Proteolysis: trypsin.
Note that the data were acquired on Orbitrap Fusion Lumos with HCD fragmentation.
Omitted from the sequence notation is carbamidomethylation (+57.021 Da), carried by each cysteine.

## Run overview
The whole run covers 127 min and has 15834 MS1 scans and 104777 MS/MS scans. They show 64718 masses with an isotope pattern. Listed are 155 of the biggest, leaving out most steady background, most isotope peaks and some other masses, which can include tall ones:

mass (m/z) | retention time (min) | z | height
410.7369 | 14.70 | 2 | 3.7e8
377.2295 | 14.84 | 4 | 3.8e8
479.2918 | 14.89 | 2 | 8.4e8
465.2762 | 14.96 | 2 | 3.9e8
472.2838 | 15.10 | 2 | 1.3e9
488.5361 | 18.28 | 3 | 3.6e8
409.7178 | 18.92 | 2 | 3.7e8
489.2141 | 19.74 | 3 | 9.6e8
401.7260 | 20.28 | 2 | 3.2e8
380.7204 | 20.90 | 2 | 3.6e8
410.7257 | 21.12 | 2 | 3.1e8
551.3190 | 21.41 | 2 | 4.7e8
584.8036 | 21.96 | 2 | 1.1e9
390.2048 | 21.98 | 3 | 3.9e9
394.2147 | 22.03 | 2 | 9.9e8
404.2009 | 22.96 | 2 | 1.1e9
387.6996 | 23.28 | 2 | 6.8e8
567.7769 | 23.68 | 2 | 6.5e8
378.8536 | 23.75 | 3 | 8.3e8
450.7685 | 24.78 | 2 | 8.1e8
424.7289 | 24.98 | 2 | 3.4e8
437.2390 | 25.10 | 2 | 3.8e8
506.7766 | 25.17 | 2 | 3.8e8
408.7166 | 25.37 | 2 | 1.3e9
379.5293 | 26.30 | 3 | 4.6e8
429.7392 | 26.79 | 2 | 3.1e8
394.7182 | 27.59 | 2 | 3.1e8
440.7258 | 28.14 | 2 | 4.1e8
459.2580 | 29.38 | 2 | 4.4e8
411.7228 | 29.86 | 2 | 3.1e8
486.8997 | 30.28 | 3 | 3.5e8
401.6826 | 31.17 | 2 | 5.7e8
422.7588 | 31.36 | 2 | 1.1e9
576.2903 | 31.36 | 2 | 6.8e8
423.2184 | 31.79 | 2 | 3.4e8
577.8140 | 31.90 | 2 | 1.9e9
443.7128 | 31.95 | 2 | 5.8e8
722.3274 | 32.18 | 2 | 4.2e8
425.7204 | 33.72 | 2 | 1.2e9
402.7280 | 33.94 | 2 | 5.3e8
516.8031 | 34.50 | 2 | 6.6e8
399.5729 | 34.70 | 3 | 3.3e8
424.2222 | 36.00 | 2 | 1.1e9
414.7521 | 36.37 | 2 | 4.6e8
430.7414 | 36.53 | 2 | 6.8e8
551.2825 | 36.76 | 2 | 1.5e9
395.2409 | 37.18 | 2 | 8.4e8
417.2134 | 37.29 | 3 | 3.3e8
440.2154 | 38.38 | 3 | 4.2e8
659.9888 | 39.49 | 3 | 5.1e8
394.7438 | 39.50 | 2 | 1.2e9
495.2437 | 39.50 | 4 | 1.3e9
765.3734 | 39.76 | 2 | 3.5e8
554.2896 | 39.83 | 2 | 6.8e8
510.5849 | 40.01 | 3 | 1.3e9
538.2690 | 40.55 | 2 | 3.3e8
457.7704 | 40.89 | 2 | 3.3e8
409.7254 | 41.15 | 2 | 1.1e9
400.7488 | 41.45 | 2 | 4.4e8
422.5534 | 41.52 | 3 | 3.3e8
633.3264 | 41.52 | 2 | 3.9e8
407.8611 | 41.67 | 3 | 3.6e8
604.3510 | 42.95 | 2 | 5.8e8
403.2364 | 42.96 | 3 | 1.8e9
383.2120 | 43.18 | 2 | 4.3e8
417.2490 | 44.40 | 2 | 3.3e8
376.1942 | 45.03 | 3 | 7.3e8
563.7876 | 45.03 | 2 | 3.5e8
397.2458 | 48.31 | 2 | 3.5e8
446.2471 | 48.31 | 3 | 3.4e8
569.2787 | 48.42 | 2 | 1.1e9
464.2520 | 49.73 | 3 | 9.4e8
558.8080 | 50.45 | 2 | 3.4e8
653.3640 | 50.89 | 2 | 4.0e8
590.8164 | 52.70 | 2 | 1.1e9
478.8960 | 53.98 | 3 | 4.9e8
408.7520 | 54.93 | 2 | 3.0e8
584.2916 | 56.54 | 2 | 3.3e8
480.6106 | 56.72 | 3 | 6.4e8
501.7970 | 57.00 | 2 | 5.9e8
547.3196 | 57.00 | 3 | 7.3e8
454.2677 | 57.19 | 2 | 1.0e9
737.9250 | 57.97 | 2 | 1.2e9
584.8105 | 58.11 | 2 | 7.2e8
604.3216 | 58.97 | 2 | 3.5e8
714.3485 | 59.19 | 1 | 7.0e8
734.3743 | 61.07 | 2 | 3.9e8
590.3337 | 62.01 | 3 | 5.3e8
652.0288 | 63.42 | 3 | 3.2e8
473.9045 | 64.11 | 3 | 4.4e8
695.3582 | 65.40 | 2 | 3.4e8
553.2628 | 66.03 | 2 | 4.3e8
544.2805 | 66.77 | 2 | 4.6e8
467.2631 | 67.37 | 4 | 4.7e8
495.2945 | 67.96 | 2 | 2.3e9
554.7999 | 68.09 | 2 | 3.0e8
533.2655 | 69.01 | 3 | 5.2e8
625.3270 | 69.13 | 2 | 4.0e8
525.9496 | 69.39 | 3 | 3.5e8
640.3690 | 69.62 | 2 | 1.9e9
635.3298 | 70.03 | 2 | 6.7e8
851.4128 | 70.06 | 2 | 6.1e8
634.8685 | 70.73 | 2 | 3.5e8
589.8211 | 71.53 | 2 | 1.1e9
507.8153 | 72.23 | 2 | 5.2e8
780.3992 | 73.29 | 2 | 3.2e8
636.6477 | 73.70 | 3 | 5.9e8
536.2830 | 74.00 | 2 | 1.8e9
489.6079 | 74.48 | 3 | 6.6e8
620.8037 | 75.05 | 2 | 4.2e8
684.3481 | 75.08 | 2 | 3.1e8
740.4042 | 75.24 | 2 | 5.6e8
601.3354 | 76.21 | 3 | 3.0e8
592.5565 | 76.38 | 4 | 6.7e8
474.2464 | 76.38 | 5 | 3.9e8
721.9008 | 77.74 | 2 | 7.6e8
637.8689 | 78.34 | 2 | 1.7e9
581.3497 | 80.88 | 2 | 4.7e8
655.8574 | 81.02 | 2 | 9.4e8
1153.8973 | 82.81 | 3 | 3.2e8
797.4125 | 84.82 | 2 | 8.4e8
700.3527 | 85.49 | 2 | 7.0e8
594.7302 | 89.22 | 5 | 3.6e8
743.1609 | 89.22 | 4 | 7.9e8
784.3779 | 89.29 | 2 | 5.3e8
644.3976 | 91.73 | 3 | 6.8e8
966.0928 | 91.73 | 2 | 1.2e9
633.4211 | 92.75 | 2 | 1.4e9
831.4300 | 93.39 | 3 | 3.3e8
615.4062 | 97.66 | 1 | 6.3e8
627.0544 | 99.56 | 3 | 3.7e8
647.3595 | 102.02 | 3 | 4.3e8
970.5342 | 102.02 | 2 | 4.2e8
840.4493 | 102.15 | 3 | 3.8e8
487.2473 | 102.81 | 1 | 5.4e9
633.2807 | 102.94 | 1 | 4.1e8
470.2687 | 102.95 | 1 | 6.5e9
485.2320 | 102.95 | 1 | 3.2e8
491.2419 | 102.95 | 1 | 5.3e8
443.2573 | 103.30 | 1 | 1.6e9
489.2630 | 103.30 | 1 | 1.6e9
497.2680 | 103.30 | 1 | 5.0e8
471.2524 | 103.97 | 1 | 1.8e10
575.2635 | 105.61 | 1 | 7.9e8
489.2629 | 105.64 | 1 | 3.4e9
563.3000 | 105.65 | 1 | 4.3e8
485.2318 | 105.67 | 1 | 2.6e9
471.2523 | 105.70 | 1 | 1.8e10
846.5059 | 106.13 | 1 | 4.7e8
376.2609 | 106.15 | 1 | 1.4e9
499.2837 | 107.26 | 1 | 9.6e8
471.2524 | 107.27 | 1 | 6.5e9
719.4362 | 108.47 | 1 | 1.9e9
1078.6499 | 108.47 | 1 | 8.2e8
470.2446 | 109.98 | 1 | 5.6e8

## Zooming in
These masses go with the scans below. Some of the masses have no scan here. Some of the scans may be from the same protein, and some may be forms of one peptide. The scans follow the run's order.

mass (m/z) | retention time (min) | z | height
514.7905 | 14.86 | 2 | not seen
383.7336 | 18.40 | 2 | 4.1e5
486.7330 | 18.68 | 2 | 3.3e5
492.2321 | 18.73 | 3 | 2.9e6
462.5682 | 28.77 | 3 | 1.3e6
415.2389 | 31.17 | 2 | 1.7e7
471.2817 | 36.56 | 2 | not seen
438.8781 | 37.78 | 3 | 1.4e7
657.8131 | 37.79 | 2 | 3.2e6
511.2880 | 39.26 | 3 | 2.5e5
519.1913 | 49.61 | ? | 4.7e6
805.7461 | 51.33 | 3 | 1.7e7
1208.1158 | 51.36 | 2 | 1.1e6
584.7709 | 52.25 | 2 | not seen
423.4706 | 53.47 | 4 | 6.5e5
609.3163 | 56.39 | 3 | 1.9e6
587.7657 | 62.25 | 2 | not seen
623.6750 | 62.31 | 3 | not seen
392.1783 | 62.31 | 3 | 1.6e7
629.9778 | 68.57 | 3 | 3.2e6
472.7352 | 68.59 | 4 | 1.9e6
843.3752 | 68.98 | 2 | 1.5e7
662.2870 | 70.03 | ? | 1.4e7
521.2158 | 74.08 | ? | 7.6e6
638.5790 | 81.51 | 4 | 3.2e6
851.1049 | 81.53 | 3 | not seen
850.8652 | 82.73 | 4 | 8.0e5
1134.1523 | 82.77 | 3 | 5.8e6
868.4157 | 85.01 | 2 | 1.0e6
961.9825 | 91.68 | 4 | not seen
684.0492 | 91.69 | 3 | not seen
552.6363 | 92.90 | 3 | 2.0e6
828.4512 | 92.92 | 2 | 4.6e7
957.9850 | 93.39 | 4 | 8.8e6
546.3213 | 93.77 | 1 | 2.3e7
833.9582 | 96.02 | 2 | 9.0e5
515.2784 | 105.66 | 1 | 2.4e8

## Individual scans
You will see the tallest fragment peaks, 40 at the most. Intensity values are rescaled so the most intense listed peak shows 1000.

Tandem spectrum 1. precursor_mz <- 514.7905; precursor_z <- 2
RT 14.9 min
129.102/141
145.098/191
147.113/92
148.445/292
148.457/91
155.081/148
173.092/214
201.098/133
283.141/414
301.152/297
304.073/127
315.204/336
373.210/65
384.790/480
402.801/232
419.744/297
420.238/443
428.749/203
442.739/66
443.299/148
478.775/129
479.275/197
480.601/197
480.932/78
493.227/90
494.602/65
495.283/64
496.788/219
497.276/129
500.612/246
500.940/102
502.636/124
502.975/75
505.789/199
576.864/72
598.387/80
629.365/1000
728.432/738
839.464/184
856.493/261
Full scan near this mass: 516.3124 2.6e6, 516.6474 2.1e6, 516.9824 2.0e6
Possible peptides:
- ATQVGEKPAK (confidence 0.99)
Explained peaks:
  129.102 y1-H2O
  145.098 a2
  147.113 y1
  155.081 b2-H2O
  173.092 b2
  283.141 b3-H2O
  301.152 b3
  315.204 y3
  419.744 y8-H2O(2+)
  420.238 y8-NH3(2+)
  428.749 y8(2+)
  443.299 y4
  479.275 y9(2+)
  505.789 precursor-H2O(2+)
  629.365 y6
  728.432 y7
  839.464 y8-NH3
  856.493 y8

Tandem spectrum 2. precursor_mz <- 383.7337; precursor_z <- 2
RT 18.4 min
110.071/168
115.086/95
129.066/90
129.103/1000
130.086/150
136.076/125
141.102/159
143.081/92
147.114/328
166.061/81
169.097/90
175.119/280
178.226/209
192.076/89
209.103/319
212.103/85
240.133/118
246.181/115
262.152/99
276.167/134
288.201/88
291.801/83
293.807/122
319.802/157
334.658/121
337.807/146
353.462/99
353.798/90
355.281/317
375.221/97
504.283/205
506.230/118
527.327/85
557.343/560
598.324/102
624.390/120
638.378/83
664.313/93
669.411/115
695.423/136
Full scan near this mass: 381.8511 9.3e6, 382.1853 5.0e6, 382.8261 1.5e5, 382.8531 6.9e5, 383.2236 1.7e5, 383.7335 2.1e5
Possible peptides:
- AAPPALAR (confidence 0.55)
Explained peaks:
  115.086 a2
  143.081 b2
  175.119 y1
  240.133 b3
  375.221 precursor-NH3(2+)
  527.327 y5
  624.390 y6
  695.423 y7

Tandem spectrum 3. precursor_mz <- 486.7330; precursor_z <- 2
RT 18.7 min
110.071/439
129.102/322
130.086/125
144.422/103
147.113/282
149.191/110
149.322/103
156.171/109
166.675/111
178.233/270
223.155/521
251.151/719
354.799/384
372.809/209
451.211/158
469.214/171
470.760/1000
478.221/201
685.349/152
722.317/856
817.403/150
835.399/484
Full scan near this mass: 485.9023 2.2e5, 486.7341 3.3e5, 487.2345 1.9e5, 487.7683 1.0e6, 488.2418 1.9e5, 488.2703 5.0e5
Possible peptides:
- HLSMENNK (confidence 0.99)
Explained peaks:
  110.071 Imm-H
  129.102 y1-H2O
  130.086 y1-NH3
  147.113 y1
  223.155 a2
  251.151 b2
  451.211 b4-H2O
  478.221 precursor-NH3(2+)
  722.317 y6
  835.399 y7

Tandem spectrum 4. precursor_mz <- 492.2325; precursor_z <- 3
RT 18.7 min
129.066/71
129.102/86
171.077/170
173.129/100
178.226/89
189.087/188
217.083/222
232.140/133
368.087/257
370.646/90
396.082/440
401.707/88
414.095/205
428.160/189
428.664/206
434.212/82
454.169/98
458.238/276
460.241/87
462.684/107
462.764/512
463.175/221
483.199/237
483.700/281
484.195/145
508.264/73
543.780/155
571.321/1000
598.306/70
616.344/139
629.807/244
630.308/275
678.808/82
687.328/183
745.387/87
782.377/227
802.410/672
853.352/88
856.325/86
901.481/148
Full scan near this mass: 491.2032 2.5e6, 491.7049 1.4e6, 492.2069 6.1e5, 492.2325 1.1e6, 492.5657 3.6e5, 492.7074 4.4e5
Possible peptides:
- TDGDANVGESRPEK (confidence 0.99)
Explained peaks:
  129.102 y1-H2O
  189.087 a2
  217.083 b2
  401.707 y7(2+)
  508.264 y9(2+)
  543.780 y10(2+)
  616.344 y5
  629.807 y12(2+)
  630.308 y12(2+)+i
  678.808 y13-NH3(2+)
  745.387 y6
  802.410 y7
  901.481 y8

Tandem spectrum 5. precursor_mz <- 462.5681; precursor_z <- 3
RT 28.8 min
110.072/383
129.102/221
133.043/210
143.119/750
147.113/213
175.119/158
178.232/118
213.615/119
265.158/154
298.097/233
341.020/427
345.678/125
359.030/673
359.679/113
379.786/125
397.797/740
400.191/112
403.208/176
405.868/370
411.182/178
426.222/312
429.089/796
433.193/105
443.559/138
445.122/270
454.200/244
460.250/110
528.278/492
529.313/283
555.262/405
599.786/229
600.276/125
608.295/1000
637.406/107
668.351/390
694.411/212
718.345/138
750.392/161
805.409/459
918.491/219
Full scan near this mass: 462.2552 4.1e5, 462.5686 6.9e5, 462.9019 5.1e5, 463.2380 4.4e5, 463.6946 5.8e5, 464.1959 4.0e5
Possible peptides:
- GLCHLHLEHNR (confidence 0.99)
Explained peaks:
  110.072 Imm-H
  133.043 Imm-C(cam)
  143.119 a2
  175.119 y1
  213.615 y3(2+)
  298.097 int. CH
  359.679 b6(2+)
  403.208 y6(2+)
  405.868 y9(3+)
  411.182 int. LCH
  426.222 y3
  443.559 y10(3+)
  528.278 y8(2+)
  555.262 y4
  599.786 y9-NH3(2+)
  608.295 y9(2+)
  668.351 y5
  718.345 b6
  805.409 y6
  918.491 y7

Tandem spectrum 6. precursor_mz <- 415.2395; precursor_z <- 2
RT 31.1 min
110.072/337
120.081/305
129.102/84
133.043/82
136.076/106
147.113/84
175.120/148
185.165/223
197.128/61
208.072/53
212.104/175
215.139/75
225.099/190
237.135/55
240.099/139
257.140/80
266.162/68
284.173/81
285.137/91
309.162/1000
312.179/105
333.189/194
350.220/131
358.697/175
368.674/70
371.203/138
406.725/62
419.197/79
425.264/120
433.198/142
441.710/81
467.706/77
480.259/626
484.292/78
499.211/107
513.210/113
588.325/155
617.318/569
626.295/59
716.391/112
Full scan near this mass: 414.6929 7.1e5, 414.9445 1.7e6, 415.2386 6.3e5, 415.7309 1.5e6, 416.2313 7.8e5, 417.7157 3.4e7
Possible peptides:
- IVHFGTR (confidence 0.85)
Explained peaks:
  110.072 Imm-H
  120.081 Imm-F
  175.120 y1
  185.165 a2
  237.135 int. VH
  257.140 int. HF-CO
  285.137 int. HF
  309.162 y5(2+)
  333.189 y3
  350.220 b3
  358.697 y6(2+)
  406.725 precursor-NH3(2+)
  480.259 y4
  617.318 y5
  716.391 y6

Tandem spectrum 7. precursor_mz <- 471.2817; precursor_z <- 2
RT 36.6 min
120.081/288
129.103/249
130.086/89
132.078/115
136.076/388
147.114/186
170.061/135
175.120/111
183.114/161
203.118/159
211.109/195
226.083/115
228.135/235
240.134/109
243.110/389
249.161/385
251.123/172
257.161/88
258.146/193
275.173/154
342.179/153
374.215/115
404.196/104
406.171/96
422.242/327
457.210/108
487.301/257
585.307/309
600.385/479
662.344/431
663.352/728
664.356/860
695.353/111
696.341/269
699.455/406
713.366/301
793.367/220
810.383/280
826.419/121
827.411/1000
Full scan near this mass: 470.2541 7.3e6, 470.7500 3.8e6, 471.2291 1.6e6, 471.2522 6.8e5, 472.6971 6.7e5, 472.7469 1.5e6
Possible peptides:
- NQVIIAAGR (confidence 0.99)
Explained peaks:
  175.120 y1
  226.083 b2-NH3
  243.110 b2
  342.179 b3
  374.215 y4
  487.301 y5
  600.385 y6
  699.455 y7
Looks chimeric with: LNQYFQK [z=2] - y1 147.114, b2 228.135, y2 275.173, y3 422.242, y4 585.307, y5 713.366, y6 827.411

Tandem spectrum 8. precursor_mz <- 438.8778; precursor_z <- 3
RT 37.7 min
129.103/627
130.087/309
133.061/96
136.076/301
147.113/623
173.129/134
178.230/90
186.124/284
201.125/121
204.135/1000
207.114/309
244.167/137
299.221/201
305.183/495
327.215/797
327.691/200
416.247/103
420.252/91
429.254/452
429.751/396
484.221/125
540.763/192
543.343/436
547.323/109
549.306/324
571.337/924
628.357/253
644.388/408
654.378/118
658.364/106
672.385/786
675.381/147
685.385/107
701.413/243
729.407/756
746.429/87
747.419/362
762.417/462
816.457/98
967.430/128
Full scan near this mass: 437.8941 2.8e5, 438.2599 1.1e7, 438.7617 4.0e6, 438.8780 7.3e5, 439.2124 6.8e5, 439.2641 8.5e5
Possible peptides:
- AYISMHSYSQK (confidence 0.90)
Explained peaks:
  129.103 y1-H2O
  130.087 y1-NH3
  136.076 Imm-Y
  147.113 y1
  207.114 a2
  484.221 y8(2+)
  540.763 y9(2+)
  967.430 y8

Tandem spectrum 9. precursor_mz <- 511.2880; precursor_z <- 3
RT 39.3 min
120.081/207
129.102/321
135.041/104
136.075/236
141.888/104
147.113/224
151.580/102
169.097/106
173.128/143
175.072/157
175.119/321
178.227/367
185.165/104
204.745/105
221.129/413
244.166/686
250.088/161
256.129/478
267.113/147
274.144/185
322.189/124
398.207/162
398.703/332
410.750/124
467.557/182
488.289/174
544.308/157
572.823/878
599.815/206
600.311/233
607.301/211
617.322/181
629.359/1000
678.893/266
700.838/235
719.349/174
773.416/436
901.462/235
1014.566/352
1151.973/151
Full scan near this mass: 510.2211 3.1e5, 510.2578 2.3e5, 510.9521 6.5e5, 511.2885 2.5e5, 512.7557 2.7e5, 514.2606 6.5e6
Possible peptides:
- SSVLGGRPPGEHLPK isolated at M+1 (confidence 0.90)
Explained peaks:
  129.102 y1-H2O
  147.113 y1
  175.072 b2
  244.166 y2
  256.129 b3-H2O
  274.144 b3
  544.308 y10(2+)
  572.823 y11(2+)
  629.359 y12(2+)
  678.893 y13(2+)

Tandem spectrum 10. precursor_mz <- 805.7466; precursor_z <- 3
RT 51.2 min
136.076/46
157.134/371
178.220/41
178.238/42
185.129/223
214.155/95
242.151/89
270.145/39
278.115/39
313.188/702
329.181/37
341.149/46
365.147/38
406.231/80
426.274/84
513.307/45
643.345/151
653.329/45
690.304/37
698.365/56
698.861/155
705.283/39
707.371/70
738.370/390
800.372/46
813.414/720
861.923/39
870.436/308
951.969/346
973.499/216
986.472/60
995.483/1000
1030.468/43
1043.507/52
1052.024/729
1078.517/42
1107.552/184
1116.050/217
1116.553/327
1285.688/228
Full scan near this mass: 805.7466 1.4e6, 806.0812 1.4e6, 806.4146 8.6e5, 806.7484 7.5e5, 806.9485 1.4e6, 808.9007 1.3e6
Possible peptides:
- AIQISYNPDQPSKPNNIESATK (confidence 0.90)
Explained peaks:
  136.076 Imm-Y
  157.134 a2
  185.129 b2
  214.155 int. IQ-CO
  242.151 int. IQ
  278.115 int. YN
  313.188 b3
  329.181 int. QIS
  341.149 int. PDQ
  365.147 int. SYN
  406.231 y4
  426.274 b4
  513.307 b5
  643.345 y12(2+)
  653.329 int. PDQPSK
  698.365 y13-H2O(2+)
  698.861 y13-NH3(2+)
  707.371 y13(2+)
  813.414 y15(2+)
  861.923 y16-NH3(2+)
  870.436 y16(2+)
  951.969 y17(2+)
  973.499 y9
  986.472 y18-H2O(2+)
  995.483 y18(2+)
  1043.507 y19-NH3(2+)
  1052.024 y19(2+)
  1107.552 y20-NH3(2+)
  1116.050 y20(2+)
  1116.553 y20(2+)+i
  1285.688 y12

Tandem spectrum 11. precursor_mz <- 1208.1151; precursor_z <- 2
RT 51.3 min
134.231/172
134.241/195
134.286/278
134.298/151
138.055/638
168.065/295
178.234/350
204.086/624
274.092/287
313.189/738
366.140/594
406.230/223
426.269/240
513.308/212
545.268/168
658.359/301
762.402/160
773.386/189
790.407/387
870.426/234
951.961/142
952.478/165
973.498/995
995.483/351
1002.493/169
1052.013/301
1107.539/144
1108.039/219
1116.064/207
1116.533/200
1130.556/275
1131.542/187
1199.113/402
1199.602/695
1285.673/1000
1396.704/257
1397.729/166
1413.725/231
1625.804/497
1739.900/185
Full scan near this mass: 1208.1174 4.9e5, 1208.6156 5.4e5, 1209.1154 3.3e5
Same neutral mass as scan 10, in a different charge state and at about the same time. Shared peaks include scan 10's y4, y9, y12, y16(2+), y17(2+), y18(2+), y19(2+) and y20(2+).
Possible peptides:
- AIQISYNPDQPSKPNNIESATK (confidence 0.99)
Explained peaks:
  313.189 b3
  406.230 y4
  426.269 b4
  513.308 b5
  658.359 b6-H2O
  762.402 y7
  773.386 b7-NH3
  790.407 b7
  870.426 y16(2+)
  951.961 y17(2+)
  973.498 y9
  995.483 y18(2+)
  1002.493 b9
  1052.013 y19(2+)
  1107.539 y20-NH3(2+)
  1108.039 y20-NH3(2+)+i
  1116.064 y20(2+)
  1130.556 b10
  1199.113 precursor-H2O(2+)
  1199.602 precursor-NH3(2+)
  1285.673 y12
  1396.704 y13-NH3
  1413.725 y13
  1625.804 y15

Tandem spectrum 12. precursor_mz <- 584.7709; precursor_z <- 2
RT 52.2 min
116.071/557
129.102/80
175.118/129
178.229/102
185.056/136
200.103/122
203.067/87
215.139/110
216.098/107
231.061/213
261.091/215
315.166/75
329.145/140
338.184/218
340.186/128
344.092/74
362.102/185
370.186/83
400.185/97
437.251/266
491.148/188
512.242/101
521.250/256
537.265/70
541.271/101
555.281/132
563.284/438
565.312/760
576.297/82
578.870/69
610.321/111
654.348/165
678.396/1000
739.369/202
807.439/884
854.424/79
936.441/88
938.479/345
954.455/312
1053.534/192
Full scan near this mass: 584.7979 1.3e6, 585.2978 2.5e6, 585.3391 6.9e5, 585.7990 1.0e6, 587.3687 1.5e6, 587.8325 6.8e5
Possible peptides:
- DDMEIQVYR (confidence 0.99)
Explained peaks:
  175.118 y1
  203.067 a2
  231.061 b2
  261.091 int. ME
  338.184 y2
  344.092 b3-H2O
  362.102 b3
  437.251 y3
  491.148 b4
  565.312 y4
  678.396 y5
  807.439 y6
  938.479 y7

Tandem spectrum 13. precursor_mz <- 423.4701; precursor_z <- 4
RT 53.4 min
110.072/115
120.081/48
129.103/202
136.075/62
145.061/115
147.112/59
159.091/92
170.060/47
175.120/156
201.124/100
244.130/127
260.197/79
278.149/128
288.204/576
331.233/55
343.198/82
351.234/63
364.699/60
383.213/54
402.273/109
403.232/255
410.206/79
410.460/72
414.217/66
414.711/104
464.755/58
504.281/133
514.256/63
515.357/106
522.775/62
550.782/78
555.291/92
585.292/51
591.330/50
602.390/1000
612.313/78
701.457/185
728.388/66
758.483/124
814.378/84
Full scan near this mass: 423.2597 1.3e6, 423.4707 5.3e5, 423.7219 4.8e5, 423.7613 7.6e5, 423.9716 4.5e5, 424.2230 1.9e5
Possible peptides:
- KWIYHLSDGSTDLR (confidence 0.99)
Explained peaks:
  110.072 Imm-H
  136.075 Imm-Y
  159.091 Imm-W
  175.120 y1
  244.130 y4-NH3(2+)
  288.204 y2
  364.699 b5(2+)
  403.232 y3
  414.217 int. IYH
  464.755 b7(2+)
  504.281 y4
  550.782 b9(2+)
  585.292 b10-H2O(2+)
  591.330 b4
  728.388 b5
Looks chimeric with: SGVSLAALK [z=2] - b2 145.061, y1 147.112, y2 260.197, y3 331.233, y4 402.273, y5 515.357, y6 602.390, y7 701.457, y8 758.483

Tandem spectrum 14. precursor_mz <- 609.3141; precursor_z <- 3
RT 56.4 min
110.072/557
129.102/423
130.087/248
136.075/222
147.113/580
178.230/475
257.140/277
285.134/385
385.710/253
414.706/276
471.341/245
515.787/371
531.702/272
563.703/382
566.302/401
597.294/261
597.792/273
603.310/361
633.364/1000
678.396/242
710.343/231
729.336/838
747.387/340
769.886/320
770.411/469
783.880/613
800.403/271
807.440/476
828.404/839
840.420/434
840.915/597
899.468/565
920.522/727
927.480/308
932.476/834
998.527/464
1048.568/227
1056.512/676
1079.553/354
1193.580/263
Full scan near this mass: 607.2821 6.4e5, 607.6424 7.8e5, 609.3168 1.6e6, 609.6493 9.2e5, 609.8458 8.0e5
Possible peptides:
- EARPGSMVVEHPEFLK (confidence 0.99)
Explained peaks:
  110.072 Imm-H
  129.102 y1-H2O
  130.087 y1-NH3
  147.113 y1
  385.710 y6(2+)
  414.706 b8(2+)
  566.302 y15(3+)
  597.294 b11(2+)
  597.792 b11(2+)+i
  603.310 precursor-H2O(3+)
  633.364 y5
  710.343 b13(2+)
  729.336 b7
  770.411 y6
  783.880 b14(2+)
  828.404 b8
  840.420 b15(2+)
  840.915 b15(2+)+i
  899.468 y7
  927.480 b9
  998.527 y8
  1056.512 b10
  1193.580 b11

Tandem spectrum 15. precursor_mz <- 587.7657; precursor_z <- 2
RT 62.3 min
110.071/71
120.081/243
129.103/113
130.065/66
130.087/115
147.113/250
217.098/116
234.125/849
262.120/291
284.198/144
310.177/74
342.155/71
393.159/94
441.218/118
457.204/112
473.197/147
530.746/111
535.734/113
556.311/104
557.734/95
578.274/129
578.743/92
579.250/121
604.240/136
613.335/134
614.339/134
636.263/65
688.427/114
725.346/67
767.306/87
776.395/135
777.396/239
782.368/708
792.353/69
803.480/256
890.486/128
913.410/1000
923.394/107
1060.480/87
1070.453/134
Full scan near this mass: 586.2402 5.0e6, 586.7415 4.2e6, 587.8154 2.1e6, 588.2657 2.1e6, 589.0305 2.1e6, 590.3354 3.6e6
Possible peptides:
- NFMGFHMYK (confidence 0.99)
Explained peaks:
  110.071 Imm-H
  120.081 Imm-F
  129.103 y1-H2O
  130.087 y1-NH3
  147.113 y1
  234.125 a2
  262.120 b2
  310.177 y2
  342.155 int. GFH
  393.159 b3
  441.218 y3
  457.204 y7(2+)
  473.197 int. MGFH
  530.746 y8(2+)
  578.274 y4
  579.250 precursor-NH3(2+)
  725.346 y5
  782.368 y6
  913.410 y7
  1060.480 y8

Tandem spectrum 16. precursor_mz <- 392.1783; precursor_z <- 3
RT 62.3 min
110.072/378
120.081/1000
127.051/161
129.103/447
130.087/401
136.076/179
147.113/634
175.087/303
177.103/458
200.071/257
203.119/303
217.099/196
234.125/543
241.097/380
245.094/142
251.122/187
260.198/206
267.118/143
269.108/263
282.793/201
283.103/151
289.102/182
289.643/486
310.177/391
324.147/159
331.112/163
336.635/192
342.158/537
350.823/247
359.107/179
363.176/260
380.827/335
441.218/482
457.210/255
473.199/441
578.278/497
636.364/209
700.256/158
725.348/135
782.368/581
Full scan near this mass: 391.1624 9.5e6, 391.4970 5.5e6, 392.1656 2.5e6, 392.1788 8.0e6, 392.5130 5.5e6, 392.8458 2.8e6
The same neutral mass as scan 15, at another charge and at about the same time. The peaks in common include that scan's y1, y2, y3, y4, y5, y6 and y7(2+).
Possible peptides:
- NFMGFHMYK (confidence 0.99)
Explained peaks:
  110.072 Imm-H
  120.081 Imm-F
  129.103 y1-H2O
  130.087 y1-NH3
  136.076 Imm-Y
  147.113 y1
  234.125 a2
  245.094 b2-NH3
  269.108 int. HM
  289.643 y4(2+)
  310.177 y2
  342.158 int. GFH
  363.176 y5(2+)
  441.218 y3
  457.210 y7(2+)
  473.199 int. MGFH
  578.278 y4
  725.348 y5
  782.368 y6

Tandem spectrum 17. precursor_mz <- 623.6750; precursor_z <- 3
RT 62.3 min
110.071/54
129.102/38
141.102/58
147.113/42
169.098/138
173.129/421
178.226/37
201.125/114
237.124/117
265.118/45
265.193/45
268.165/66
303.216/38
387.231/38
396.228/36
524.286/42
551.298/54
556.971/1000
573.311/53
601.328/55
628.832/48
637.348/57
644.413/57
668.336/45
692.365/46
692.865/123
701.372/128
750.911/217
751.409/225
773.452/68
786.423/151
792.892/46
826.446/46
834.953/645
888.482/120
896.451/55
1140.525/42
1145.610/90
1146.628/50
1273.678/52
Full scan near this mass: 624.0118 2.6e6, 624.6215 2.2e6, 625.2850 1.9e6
Possible peptides:
- SLPAVQQGSLDEDLIRK (confidence 0.99)
Explained peaks:
  129.102 y1-H2O
  141.102 int. PA-CO
  147.113 y1
  169.098 int. PA
  173.129 a2
  201.125 b2
  265.193 y4(2+)
  268.165 int. PAV
  303.216 y2
  387.231 y6(2+)
  396.228 int. PAVQ
  524.286 int. PAVQQ
  556.971 y15(3+)
  573.311 y10(2+)
  628.832 y11-NH3(2+)
  637.348 y11(2+)
  644.413 y5
  692.365 y12-H2O(2+)
  692.865 y12-NH3(2+)
  701.372 y12(2+)
  750.911 y13(2+)
  751.409 y13(2+)+i
  773.452 y6
  786.423 y14(2+)
  826.446 y15-NH3(2+)
  834.953 y15(2+)
  888.482 y7
  1145.610 y10
  1273.678 y11

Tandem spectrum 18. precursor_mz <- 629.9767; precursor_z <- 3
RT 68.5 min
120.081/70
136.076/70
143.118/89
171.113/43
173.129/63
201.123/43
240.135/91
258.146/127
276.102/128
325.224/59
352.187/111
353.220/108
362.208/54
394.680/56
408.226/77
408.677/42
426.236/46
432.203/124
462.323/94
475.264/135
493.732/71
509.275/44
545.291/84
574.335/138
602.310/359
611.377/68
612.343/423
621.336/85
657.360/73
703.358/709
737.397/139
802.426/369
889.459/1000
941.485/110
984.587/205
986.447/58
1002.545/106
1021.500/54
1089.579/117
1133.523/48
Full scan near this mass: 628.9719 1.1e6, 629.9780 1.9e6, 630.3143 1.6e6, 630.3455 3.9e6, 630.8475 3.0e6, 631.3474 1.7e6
Possible peptides:
- EPAHHDFLGFYVVNSR (confidence 0.90)
Explained peaks:
  120.081 Imm-F
  136.076 Imm-Y
  408.677 b7-H2O(2+)
  475.264 y4
  493.732 b9-H2O(2+)
  574.335 y5
  737.397 y6
  941.485 y8
  986.447 b9-H2O
  1133.523 b10-H2O

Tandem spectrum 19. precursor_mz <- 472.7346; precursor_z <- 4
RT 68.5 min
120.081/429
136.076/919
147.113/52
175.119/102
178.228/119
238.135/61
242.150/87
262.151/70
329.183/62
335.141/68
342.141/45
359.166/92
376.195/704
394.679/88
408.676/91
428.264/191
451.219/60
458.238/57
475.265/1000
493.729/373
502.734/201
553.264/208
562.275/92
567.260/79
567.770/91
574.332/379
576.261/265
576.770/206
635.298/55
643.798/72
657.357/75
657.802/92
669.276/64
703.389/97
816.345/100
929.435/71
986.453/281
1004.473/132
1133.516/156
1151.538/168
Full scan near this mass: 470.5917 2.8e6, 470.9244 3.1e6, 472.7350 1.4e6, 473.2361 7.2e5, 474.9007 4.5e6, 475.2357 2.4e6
Possible peptides:
- EPAHHDFLGFYVVNSR (confidence 0.90)
Explained peaks:
  120.081 Imm-F
  136.076 Imm-Y
  175.119 y1
  238.135 y4(2+)
  262.151 y2
  335.141 b6-H2O(2+)
  359.166 y3-NH3
  376.195 y3
  408.676 b7-H2O(2+)
  458.238 y4-NH3
  475.265 y4
  493.729 b9-H2O(2+)
  502.734 b9(2+)
  567.260 b10-H2O(2+)
  574.332 y5
  576.261 b10(2+)
  657.802 b11(2+)
  669.276 b6-H2O
  816.345 b7-H2O
  929.435 b8-H2O
  986.453 b9-H2O
  1004.473 b9
  1133.516 b10-H2O
  1151.538 b10

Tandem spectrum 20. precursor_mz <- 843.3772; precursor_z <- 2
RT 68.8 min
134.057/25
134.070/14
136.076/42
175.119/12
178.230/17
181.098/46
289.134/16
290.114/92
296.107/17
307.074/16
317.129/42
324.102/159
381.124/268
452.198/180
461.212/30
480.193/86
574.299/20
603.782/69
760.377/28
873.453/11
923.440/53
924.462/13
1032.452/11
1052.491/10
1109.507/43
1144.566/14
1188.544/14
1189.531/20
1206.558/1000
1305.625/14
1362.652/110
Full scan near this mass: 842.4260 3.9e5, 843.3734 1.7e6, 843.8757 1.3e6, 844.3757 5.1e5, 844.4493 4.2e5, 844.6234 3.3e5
Possible peptides:
- YCGVPGEYWLGNDR (confidence 0.99)
Explained peaks:
  136.076 Imm-Y
  175.119 y1
  296.107 a2
  317.129 int. CGV
  324.102 b2
  381.124 b3
  452.198 a4
  461.212 y4
  480.193 b4
  574.299 y5
  603.782 y10(2+)
  760.377 y6
  923.440 y7
  1052.491 y8
  1109.507 y9
  1188.544 y10-H2O
  1189.531 y10-NH3
  1206.558 y10
  1305.625 y11
  1362.652 y12

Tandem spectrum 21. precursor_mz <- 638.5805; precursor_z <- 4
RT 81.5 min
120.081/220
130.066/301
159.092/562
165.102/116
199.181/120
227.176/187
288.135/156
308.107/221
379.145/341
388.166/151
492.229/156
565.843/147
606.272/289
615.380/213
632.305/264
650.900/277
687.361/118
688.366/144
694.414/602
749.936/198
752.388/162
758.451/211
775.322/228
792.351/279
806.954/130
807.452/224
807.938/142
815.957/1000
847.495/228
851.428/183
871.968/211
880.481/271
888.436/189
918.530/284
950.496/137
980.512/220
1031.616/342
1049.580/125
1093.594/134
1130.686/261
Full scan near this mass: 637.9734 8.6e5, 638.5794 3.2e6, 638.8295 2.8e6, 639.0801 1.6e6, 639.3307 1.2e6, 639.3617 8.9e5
Possible peptides:
- FCALNWEDQSAVVLATVDKEKK (confidence 0.99)
Explained peaks:
  120.081 Imm-F
  159.092 Imm-W
  308.107 b2
  379.145 b3
  492.229 b4
  565.843 y10(2+)
  606.272 b5
  615.380 y11(2+)
  650.900 y12(2+)
  687.361 y18(3+)
  694.414 y13(2+)
  749.936 y14-NH3(2+)
  758.451 y14(2+)
  775.322 b6-NH3
  792.351 b6
  806.954 y15-H2O(2+)
  807.452 y15-NH3(2+)
  815.957 y15(2+)
  847.495 y7
  871.968 y16-NH3(2+)
  880.481 y16(2+)
  918.530 y8
  1031.616 y9
  1130.686 y10

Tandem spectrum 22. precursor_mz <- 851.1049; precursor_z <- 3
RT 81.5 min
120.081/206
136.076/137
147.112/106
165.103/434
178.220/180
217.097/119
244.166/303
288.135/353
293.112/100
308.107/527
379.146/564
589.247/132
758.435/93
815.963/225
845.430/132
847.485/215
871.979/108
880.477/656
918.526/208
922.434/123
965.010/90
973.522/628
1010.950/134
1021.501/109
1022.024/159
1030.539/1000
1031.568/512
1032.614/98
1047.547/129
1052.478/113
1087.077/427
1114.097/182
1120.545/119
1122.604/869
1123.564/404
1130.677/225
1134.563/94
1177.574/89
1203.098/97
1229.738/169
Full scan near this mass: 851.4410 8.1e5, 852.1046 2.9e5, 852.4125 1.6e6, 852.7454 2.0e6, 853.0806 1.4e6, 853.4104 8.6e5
Same neutral mass as scan 21, at another charge and at about the same time. Recurring here: that scan's b2, b3, y7, y8, y10, y14(2+), y15(2+) and y16(2+).
Possible peptides:
- FCALNWEDQSAVVLATVDKEKK (confidence 0.99)
Explained peaks:
  120.081 Imm-F
  147.112 y1
  308.107 b2
  379.146 b3
  589.247 b5-NH3
  758.435 y14(2+)
  815.963 y15(2+)
  845.430 precursor-NH3(3+)
  847.485 y7
  871.979 y16-NH3(2+)
  880.477 y16(2+)
  918.526 y8
  965.010 y17-NH3(2+)
  973.522 y17(2+)
  1022.024 y18-NH3(2+)
  1030.539 y18(2+)
  1087.077 y19(2+)
  1114.097 y20-NH3(2+)
  1122.604 y20(2+)
  1130.677 y10
  1203.098 b21(2+)
  1229.738 y11

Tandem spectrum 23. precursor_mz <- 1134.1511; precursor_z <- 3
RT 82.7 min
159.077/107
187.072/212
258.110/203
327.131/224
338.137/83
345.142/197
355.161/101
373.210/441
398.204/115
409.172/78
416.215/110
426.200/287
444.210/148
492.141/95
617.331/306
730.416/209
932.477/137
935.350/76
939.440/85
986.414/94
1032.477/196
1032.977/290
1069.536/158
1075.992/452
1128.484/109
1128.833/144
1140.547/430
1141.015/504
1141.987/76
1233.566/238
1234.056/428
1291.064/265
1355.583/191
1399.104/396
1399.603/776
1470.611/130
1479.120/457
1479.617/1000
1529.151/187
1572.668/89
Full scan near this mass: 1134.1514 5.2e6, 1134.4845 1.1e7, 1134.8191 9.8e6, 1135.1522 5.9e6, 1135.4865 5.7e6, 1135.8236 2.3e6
Possible peptides:
- GEASVCSEDWESGEEFTCTVAHSDLPFPEK (confidence 0.99)
Explained peaks:
  159.077 a2
  187.072 b2
  258.110 b3
  327.131 b4-H2O
  345.142 b4
  373.210 y3
  416.215 a5
  426.200 b5-H2O
  444.210 b5
  492.141 int. CSED
  617.331 y5
  730.416 y6
  932.477 y8
  935.350 b9
  939.440 y16(2+)
  1032.477 y18(2+)
  1032.977 y18(2+)+i
  1069.536 y9
  1075.992 y19(2+)
  1128.484 precursor-NH3(3+)
  1291.064 y22(2+)
  1355.583 y23(2+)
  1399.104 y24(2+)
  1399.603 y24(2+)+i
  1470.611 y25-NH3(2+)
  1479.120 y25(2+)
  1479.617 y25(2+)+i

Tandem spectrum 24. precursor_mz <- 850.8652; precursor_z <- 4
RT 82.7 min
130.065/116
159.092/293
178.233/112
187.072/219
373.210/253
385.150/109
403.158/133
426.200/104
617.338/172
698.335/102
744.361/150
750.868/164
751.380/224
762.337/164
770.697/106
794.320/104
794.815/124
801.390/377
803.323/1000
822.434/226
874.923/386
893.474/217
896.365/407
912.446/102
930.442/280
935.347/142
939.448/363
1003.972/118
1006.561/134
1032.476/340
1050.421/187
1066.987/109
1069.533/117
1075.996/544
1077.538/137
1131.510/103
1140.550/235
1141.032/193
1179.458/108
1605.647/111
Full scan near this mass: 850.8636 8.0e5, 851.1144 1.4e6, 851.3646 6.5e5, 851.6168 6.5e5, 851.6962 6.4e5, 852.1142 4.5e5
The same neutral mass as scan 23, at another charge and at about the same time. Shared peaks include scan 23's b2, b9, y3, y5, y9, y16(2+), y18(2+) and y19(2+).
Possible peptides:
- GEASVCSEDWESGEEFTCTVAHSDLPFPEK (confidence 0.90)
Explained peaks:
  159.092 Imm-W
  187.072 b2
  373.210 y3
  426.200 b5-H2O
  617.338 y5
  750.868 y13(2+)
  801.390 y14(2+)
  874.923 y15(2+)
  930.442 y16-H2O(2+)
  935.347 b9
  939.448 y16(2+)
  1003.972 y17(2+)
  1032.476 y18(2+)
  1066.987 y19-H2O(2+)
  1069.533 y9
  1075.996 y19(2+)
  1131.510 y20-H2O(2+)

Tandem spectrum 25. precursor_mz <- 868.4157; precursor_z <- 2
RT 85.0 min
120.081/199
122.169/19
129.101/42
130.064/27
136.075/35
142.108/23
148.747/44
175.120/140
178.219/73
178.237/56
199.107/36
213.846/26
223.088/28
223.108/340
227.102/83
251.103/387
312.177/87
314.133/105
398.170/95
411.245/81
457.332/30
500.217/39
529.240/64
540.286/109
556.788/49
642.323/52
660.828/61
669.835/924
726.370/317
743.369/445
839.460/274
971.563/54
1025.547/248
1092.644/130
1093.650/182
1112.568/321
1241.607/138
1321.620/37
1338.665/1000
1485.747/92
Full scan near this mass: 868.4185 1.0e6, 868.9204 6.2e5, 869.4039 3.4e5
Possible peptides:
- SYFPESWLWEVHR (confidence 0.99)
Explained peaks:
  120.081 Imm-F
  136.075 Imm-Y
  175.120 y1
  199.107 int. PE-CO
  223.108 a2
  227.102 int. PE
  251.103 b2
  312.177 y2
  314.133 int. PES
  398.170 b3
  411.245 y3
  500.217 int. PESW
  540.286 y4
  556.788 y8(2+)
  660.828 y10-H2O(2+)
  669.835 y10(2+)
  726.370 y5
  743.369 y11(2+)
  839.460 y6
  1025.547 y7
  1112.568 y8
  1241.607 y9
  1321.620 y10-NH3
  1338.665 y10
  1485.747 y11

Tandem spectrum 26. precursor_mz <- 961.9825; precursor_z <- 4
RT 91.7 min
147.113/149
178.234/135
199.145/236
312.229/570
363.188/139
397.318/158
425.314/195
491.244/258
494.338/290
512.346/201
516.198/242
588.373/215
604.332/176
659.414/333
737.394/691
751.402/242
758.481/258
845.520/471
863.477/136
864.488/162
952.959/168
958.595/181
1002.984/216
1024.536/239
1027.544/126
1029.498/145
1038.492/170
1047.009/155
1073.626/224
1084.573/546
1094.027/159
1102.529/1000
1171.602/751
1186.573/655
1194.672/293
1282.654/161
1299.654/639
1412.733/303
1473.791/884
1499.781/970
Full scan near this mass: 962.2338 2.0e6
Possible peptides:
- APSVDVEM[+15.9949]TSYCLLAHLTAQPAPSSEDLSVATQIVK (confidence 0.90)
Explained peaks:
  147.113 y1
  516.198 int. PSSED
  588.373 y5
  659.414 y6
  737.394 y14(2+)
  758.481 y7
  845.520 y8
  958.595 y9
  1002.984 b18(2+)
  1029.498 b19-H2O(2+)
  1038.492 b19(2+)
  1073.626 y10
  1094.027 b20-NH3(2+)
  1102.529 b20(2+)
  1186.573 b22(2+)
  1473.791 y14
Looks chimeric with: VVLISLQSGYLFIQTDK [z=2] - b2 199.145, b3 312.229, y3 363.188, b4 425.314, b5 512.346, y5 604.332, y6 751.402, y7 864.488, y9 1084.573, y10 1171.602, y13 1499.781

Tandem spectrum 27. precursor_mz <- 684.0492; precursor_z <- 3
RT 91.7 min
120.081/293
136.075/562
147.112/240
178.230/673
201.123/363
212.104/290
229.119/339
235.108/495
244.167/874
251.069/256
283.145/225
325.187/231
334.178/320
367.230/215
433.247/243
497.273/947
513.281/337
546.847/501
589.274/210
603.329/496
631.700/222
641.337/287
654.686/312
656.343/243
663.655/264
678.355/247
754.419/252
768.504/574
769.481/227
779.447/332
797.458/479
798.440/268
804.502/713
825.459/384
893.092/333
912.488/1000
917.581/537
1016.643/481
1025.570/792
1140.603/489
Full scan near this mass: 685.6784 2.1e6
Possible peptides:
- SIRLPETIDLSALYLSMK (confidence 0.99)
Explained peaks:
  136.075 Imm-Y
  147.112 y1
  201.123 b2
  513.281 b9(2+)
  641.337 y5
  754.419 y6
  779.447 b7-H2O
  797.458 b7
  825.459 y7
  912.488 y8
  1025.570 b9
  1140.603 y10

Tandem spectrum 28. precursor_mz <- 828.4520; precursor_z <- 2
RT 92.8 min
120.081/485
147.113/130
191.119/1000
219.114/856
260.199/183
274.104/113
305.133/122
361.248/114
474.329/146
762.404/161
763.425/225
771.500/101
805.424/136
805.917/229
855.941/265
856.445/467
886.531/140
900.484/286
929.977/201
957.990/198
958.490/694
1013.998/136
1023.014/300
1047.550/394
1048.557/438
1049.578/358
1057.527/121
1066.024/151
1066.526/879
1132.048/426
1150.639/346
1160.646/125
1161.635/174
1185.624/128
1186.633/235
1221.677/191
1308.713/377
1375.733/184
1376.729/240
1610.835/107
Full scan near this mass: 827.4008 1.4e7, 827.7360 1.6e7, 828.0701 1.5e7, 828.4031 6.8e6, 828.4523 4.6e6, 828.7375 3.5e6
Possible peptides:
- FSISATYDLGDILLK (confidence 0.99)
Explained peaks:
  120.081 Imm-F
  147.113 y1
  260.199 y2
  771.500 y7
  886.531 y8
  1150.639 y10
  1221.677 y11
  1308.713 y12
Looks chimeric with: AFMSEGFTSFSQIFHSSDLTIK [z=3] - b2 219.114, y3 361.248, y4 474.329, y7 763.425, y8 900.484, y9 1047.550, y12 1375.733

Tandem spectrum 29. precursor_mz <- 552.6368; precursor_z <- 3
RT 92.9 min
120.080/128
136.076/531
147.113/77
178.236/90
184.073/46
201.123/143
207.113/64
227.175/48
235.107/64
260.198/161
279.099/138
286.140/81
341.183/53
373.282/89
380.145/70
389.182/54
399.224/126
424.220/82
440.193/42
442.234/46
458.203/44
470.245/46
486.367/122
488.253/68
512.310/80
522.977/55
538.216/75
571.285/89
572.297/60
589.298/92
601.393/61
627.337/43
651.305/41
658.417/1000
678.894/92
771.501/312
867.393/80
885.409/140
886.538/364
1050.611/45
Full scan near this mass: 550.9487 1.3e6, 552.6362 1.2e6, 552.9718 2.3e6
The same neutral mass as scan 28, in a different charge state and at about the same time. Recurring here: scan 28's y1, y2 and y7.
Possible peptides:
- FSISATYDLGDILLK (confidence 0.99)
Explained peaks:
  120.080 Imm-F
  136.076 Imm-Y
  147.113 y1
  201.123 int. SI
  207.113 a2
  227.175 int. IL
  235.107 b2
  260.198 y2
  279.099 int. YD
  286.140 int. DLG
  373.282 y3
  380.145 int. TYD
  399.224 int. LGDI
  486.367 y4
  488.253 b5-H2O
  589.298 b6-H2O
  601.393 y5
  658.417 y6
  771.501 y7
  867.393 b8-H2O
  885.409 b8

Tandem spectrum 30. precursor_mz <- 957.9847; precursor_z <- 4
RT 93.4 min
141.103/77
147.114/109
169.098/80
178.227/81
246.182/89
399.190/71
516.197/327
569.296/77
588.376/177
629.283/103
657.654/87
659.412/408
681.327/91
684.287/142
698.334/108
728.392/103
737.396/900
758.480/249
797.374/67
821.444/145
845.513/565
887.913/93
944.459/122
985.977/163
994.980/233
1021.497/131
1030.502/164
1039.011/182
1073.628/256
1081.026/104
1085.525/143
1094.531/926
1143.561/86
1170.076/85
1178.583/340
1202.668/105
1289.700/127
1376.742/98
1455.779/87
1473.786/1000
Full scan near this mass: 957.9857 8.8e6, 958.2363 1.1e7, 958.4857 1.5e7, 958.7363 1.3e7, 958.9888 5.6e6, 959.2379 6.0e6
Relative to scan 26, the neutral mass is about 15.99 Da lighter. Recurring here: that scan's y1, y5, y6, y7, y8, y10, y14 and y14(2+). Shifted by that mass, divided by the ion's charge: scan 26's b18(2+) to 994.980, b19(2+) to 1030.502, b20(2+) to 1094.531, b22(2+) to 1178.583.
Possible peptides:
- APSVDVEMTSYCLLAHLTAQPAPSSEDLSVATQIVK (confidence 0.99)
Explained peaks:
  141.103 a2
  147.114 y1
  169.098 b2
  246.182 y2
  399.190 int. PSVD
  516.197 int. PSSED
  569.296 b6
  588.376 y5
  629.283 int. PSSEDL
  659.412 y6
  698.334 b7
  728.392 y14-H2O(2+)
  737.396 y14(2+)
  758.480 y7
  821.444 y16(2+)
  845.513 y8
  887.913 b16(2+)
  944.459 b17(2+)
  985.977 b18-H2O(2+)
  994.980 b18(2+)
  1021.497 b19-H2O(2+)
  1030.502 b19(2+)
  1073.628 y10
  1085.525 b20-H2O(2+)
  1094.531 b20(2+)
  1178.583 b22(2+)
  1202.668 y11
  1289.700 y12
  1376.742 y13
  1455.779 y14-H2O
  1473.786 y14

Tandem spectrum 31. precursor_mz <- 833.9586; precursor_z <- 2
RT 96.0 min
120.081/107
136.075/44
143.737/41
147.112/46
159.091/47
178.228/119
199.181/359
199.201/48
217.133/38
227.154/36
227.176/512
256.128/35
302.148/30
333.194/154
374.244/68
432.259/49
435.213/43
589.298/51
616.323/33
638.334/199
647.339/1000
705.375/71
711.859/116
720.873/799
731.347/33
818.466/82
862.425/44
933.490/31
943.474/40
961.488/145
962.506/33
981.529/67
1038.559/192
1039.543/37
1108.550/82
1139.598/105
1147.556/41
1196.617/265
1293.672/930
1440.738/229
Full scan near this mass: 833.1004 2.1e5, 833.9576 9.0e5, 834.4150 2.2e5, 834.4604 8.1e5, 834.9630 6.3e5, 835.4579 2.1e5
Possible peptides:
- IIFPGTGYLCLVWK (confidence 0.99)
Explained peaks:
  120.081 Imm-F
  136.075 Imm-Y
  147.112 y1
  159.091 Imm-W
  199.181 a2
  227.176 b2
  256.128 int. PGT
  333.194 y2
  374.244 b3
  432.259 y3
  589.298 int. PGTGYL
  638.334 y11-H2O(2+)
  647.339 y11(2+)
  705.375 y5
  711.859 y12-H2O(2+)
  720.873 y12(2+)
  818.466 y6
  981.529 y7
  1038.559 y8
  1139.598 y9
  1196.617 y10
  1293.672 y11
  1440.738 y12

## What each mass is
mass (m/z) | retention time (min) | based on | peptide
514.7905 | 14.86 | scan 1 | ATQVGEKPAK
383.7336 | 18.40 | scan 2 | AAPPALAR (uncertain)
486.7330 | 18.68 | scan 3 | HLSMENNK
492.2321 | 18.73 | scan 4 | TDGDANVGESRPEK
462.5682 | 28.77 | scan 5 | GLCHLHLEHNR
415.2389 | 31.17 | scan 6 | IVHFGTR
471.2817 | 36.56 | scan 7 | NQVIIAAGR
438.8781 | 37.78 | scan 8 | AYISMHSYSQK
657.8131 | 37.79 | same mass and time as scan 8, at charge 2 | AYISMHSYSQK
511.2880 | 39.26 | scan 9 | SSVLGGRPPGEHLPK isolated at M+1
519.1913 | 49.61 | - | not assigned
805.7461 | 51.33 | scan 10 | AIQISYNPDQPSKPNNIESATK
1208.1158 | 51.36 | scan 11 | AIQISYNPDQPSKPNNIESATK
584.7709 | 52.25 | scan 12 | DDMEIQVYR
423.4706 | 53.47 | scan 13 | KWIYHLSDGSTDLR
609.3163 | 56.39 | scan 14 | EARPGSMVVEHPEFLK
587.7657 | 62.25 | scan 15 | NFMGFHMYK
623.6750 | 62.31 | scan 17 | SLPAVQQGSLDEDLIRK
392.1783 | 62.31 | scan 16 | NFMGFHMYK
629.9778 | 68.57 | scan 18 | EPAHHDFLGFYVVNSR
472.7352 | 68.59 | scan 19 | EPAHHDFLGFYVVNSR
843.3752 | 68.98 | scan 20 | YCGVPGEYWLGNDR
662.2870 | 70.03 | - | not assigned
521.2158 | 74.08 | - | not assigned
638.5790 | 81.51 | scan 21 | FCALNWEDQSAVVLATVDKEKK
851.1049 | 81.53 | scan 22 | FCALNWEDQSAVVLATVDKEKK
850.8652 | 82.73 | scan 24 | GEASVCSEDWESGEEFTCTVAHSDLPFPEK
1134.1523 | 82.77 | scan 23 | GEASVCSEDWESGEEFTCTVAHSDLPFPEK
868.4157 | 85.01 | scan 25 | SYFPESWLWEVHR
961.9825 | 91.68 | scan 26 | APSVDVEM[+15.9949]TSYCLLAHLTAQPAPSSEDLSVATQIVK
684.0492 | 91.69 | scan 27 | SIRLPETIDLSALYLSMK
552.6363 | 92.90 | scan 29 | FSISATYDLGDILLK
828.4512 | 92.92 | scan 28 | FSISATYDLGDILLK
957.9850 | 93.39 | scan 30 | APSVDVEMTSYCLLAHLTAQPAPSSEDLSVATQIVK
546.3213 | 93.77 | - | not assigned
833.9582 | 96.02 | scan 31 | IIFPGTGYLCLVWK
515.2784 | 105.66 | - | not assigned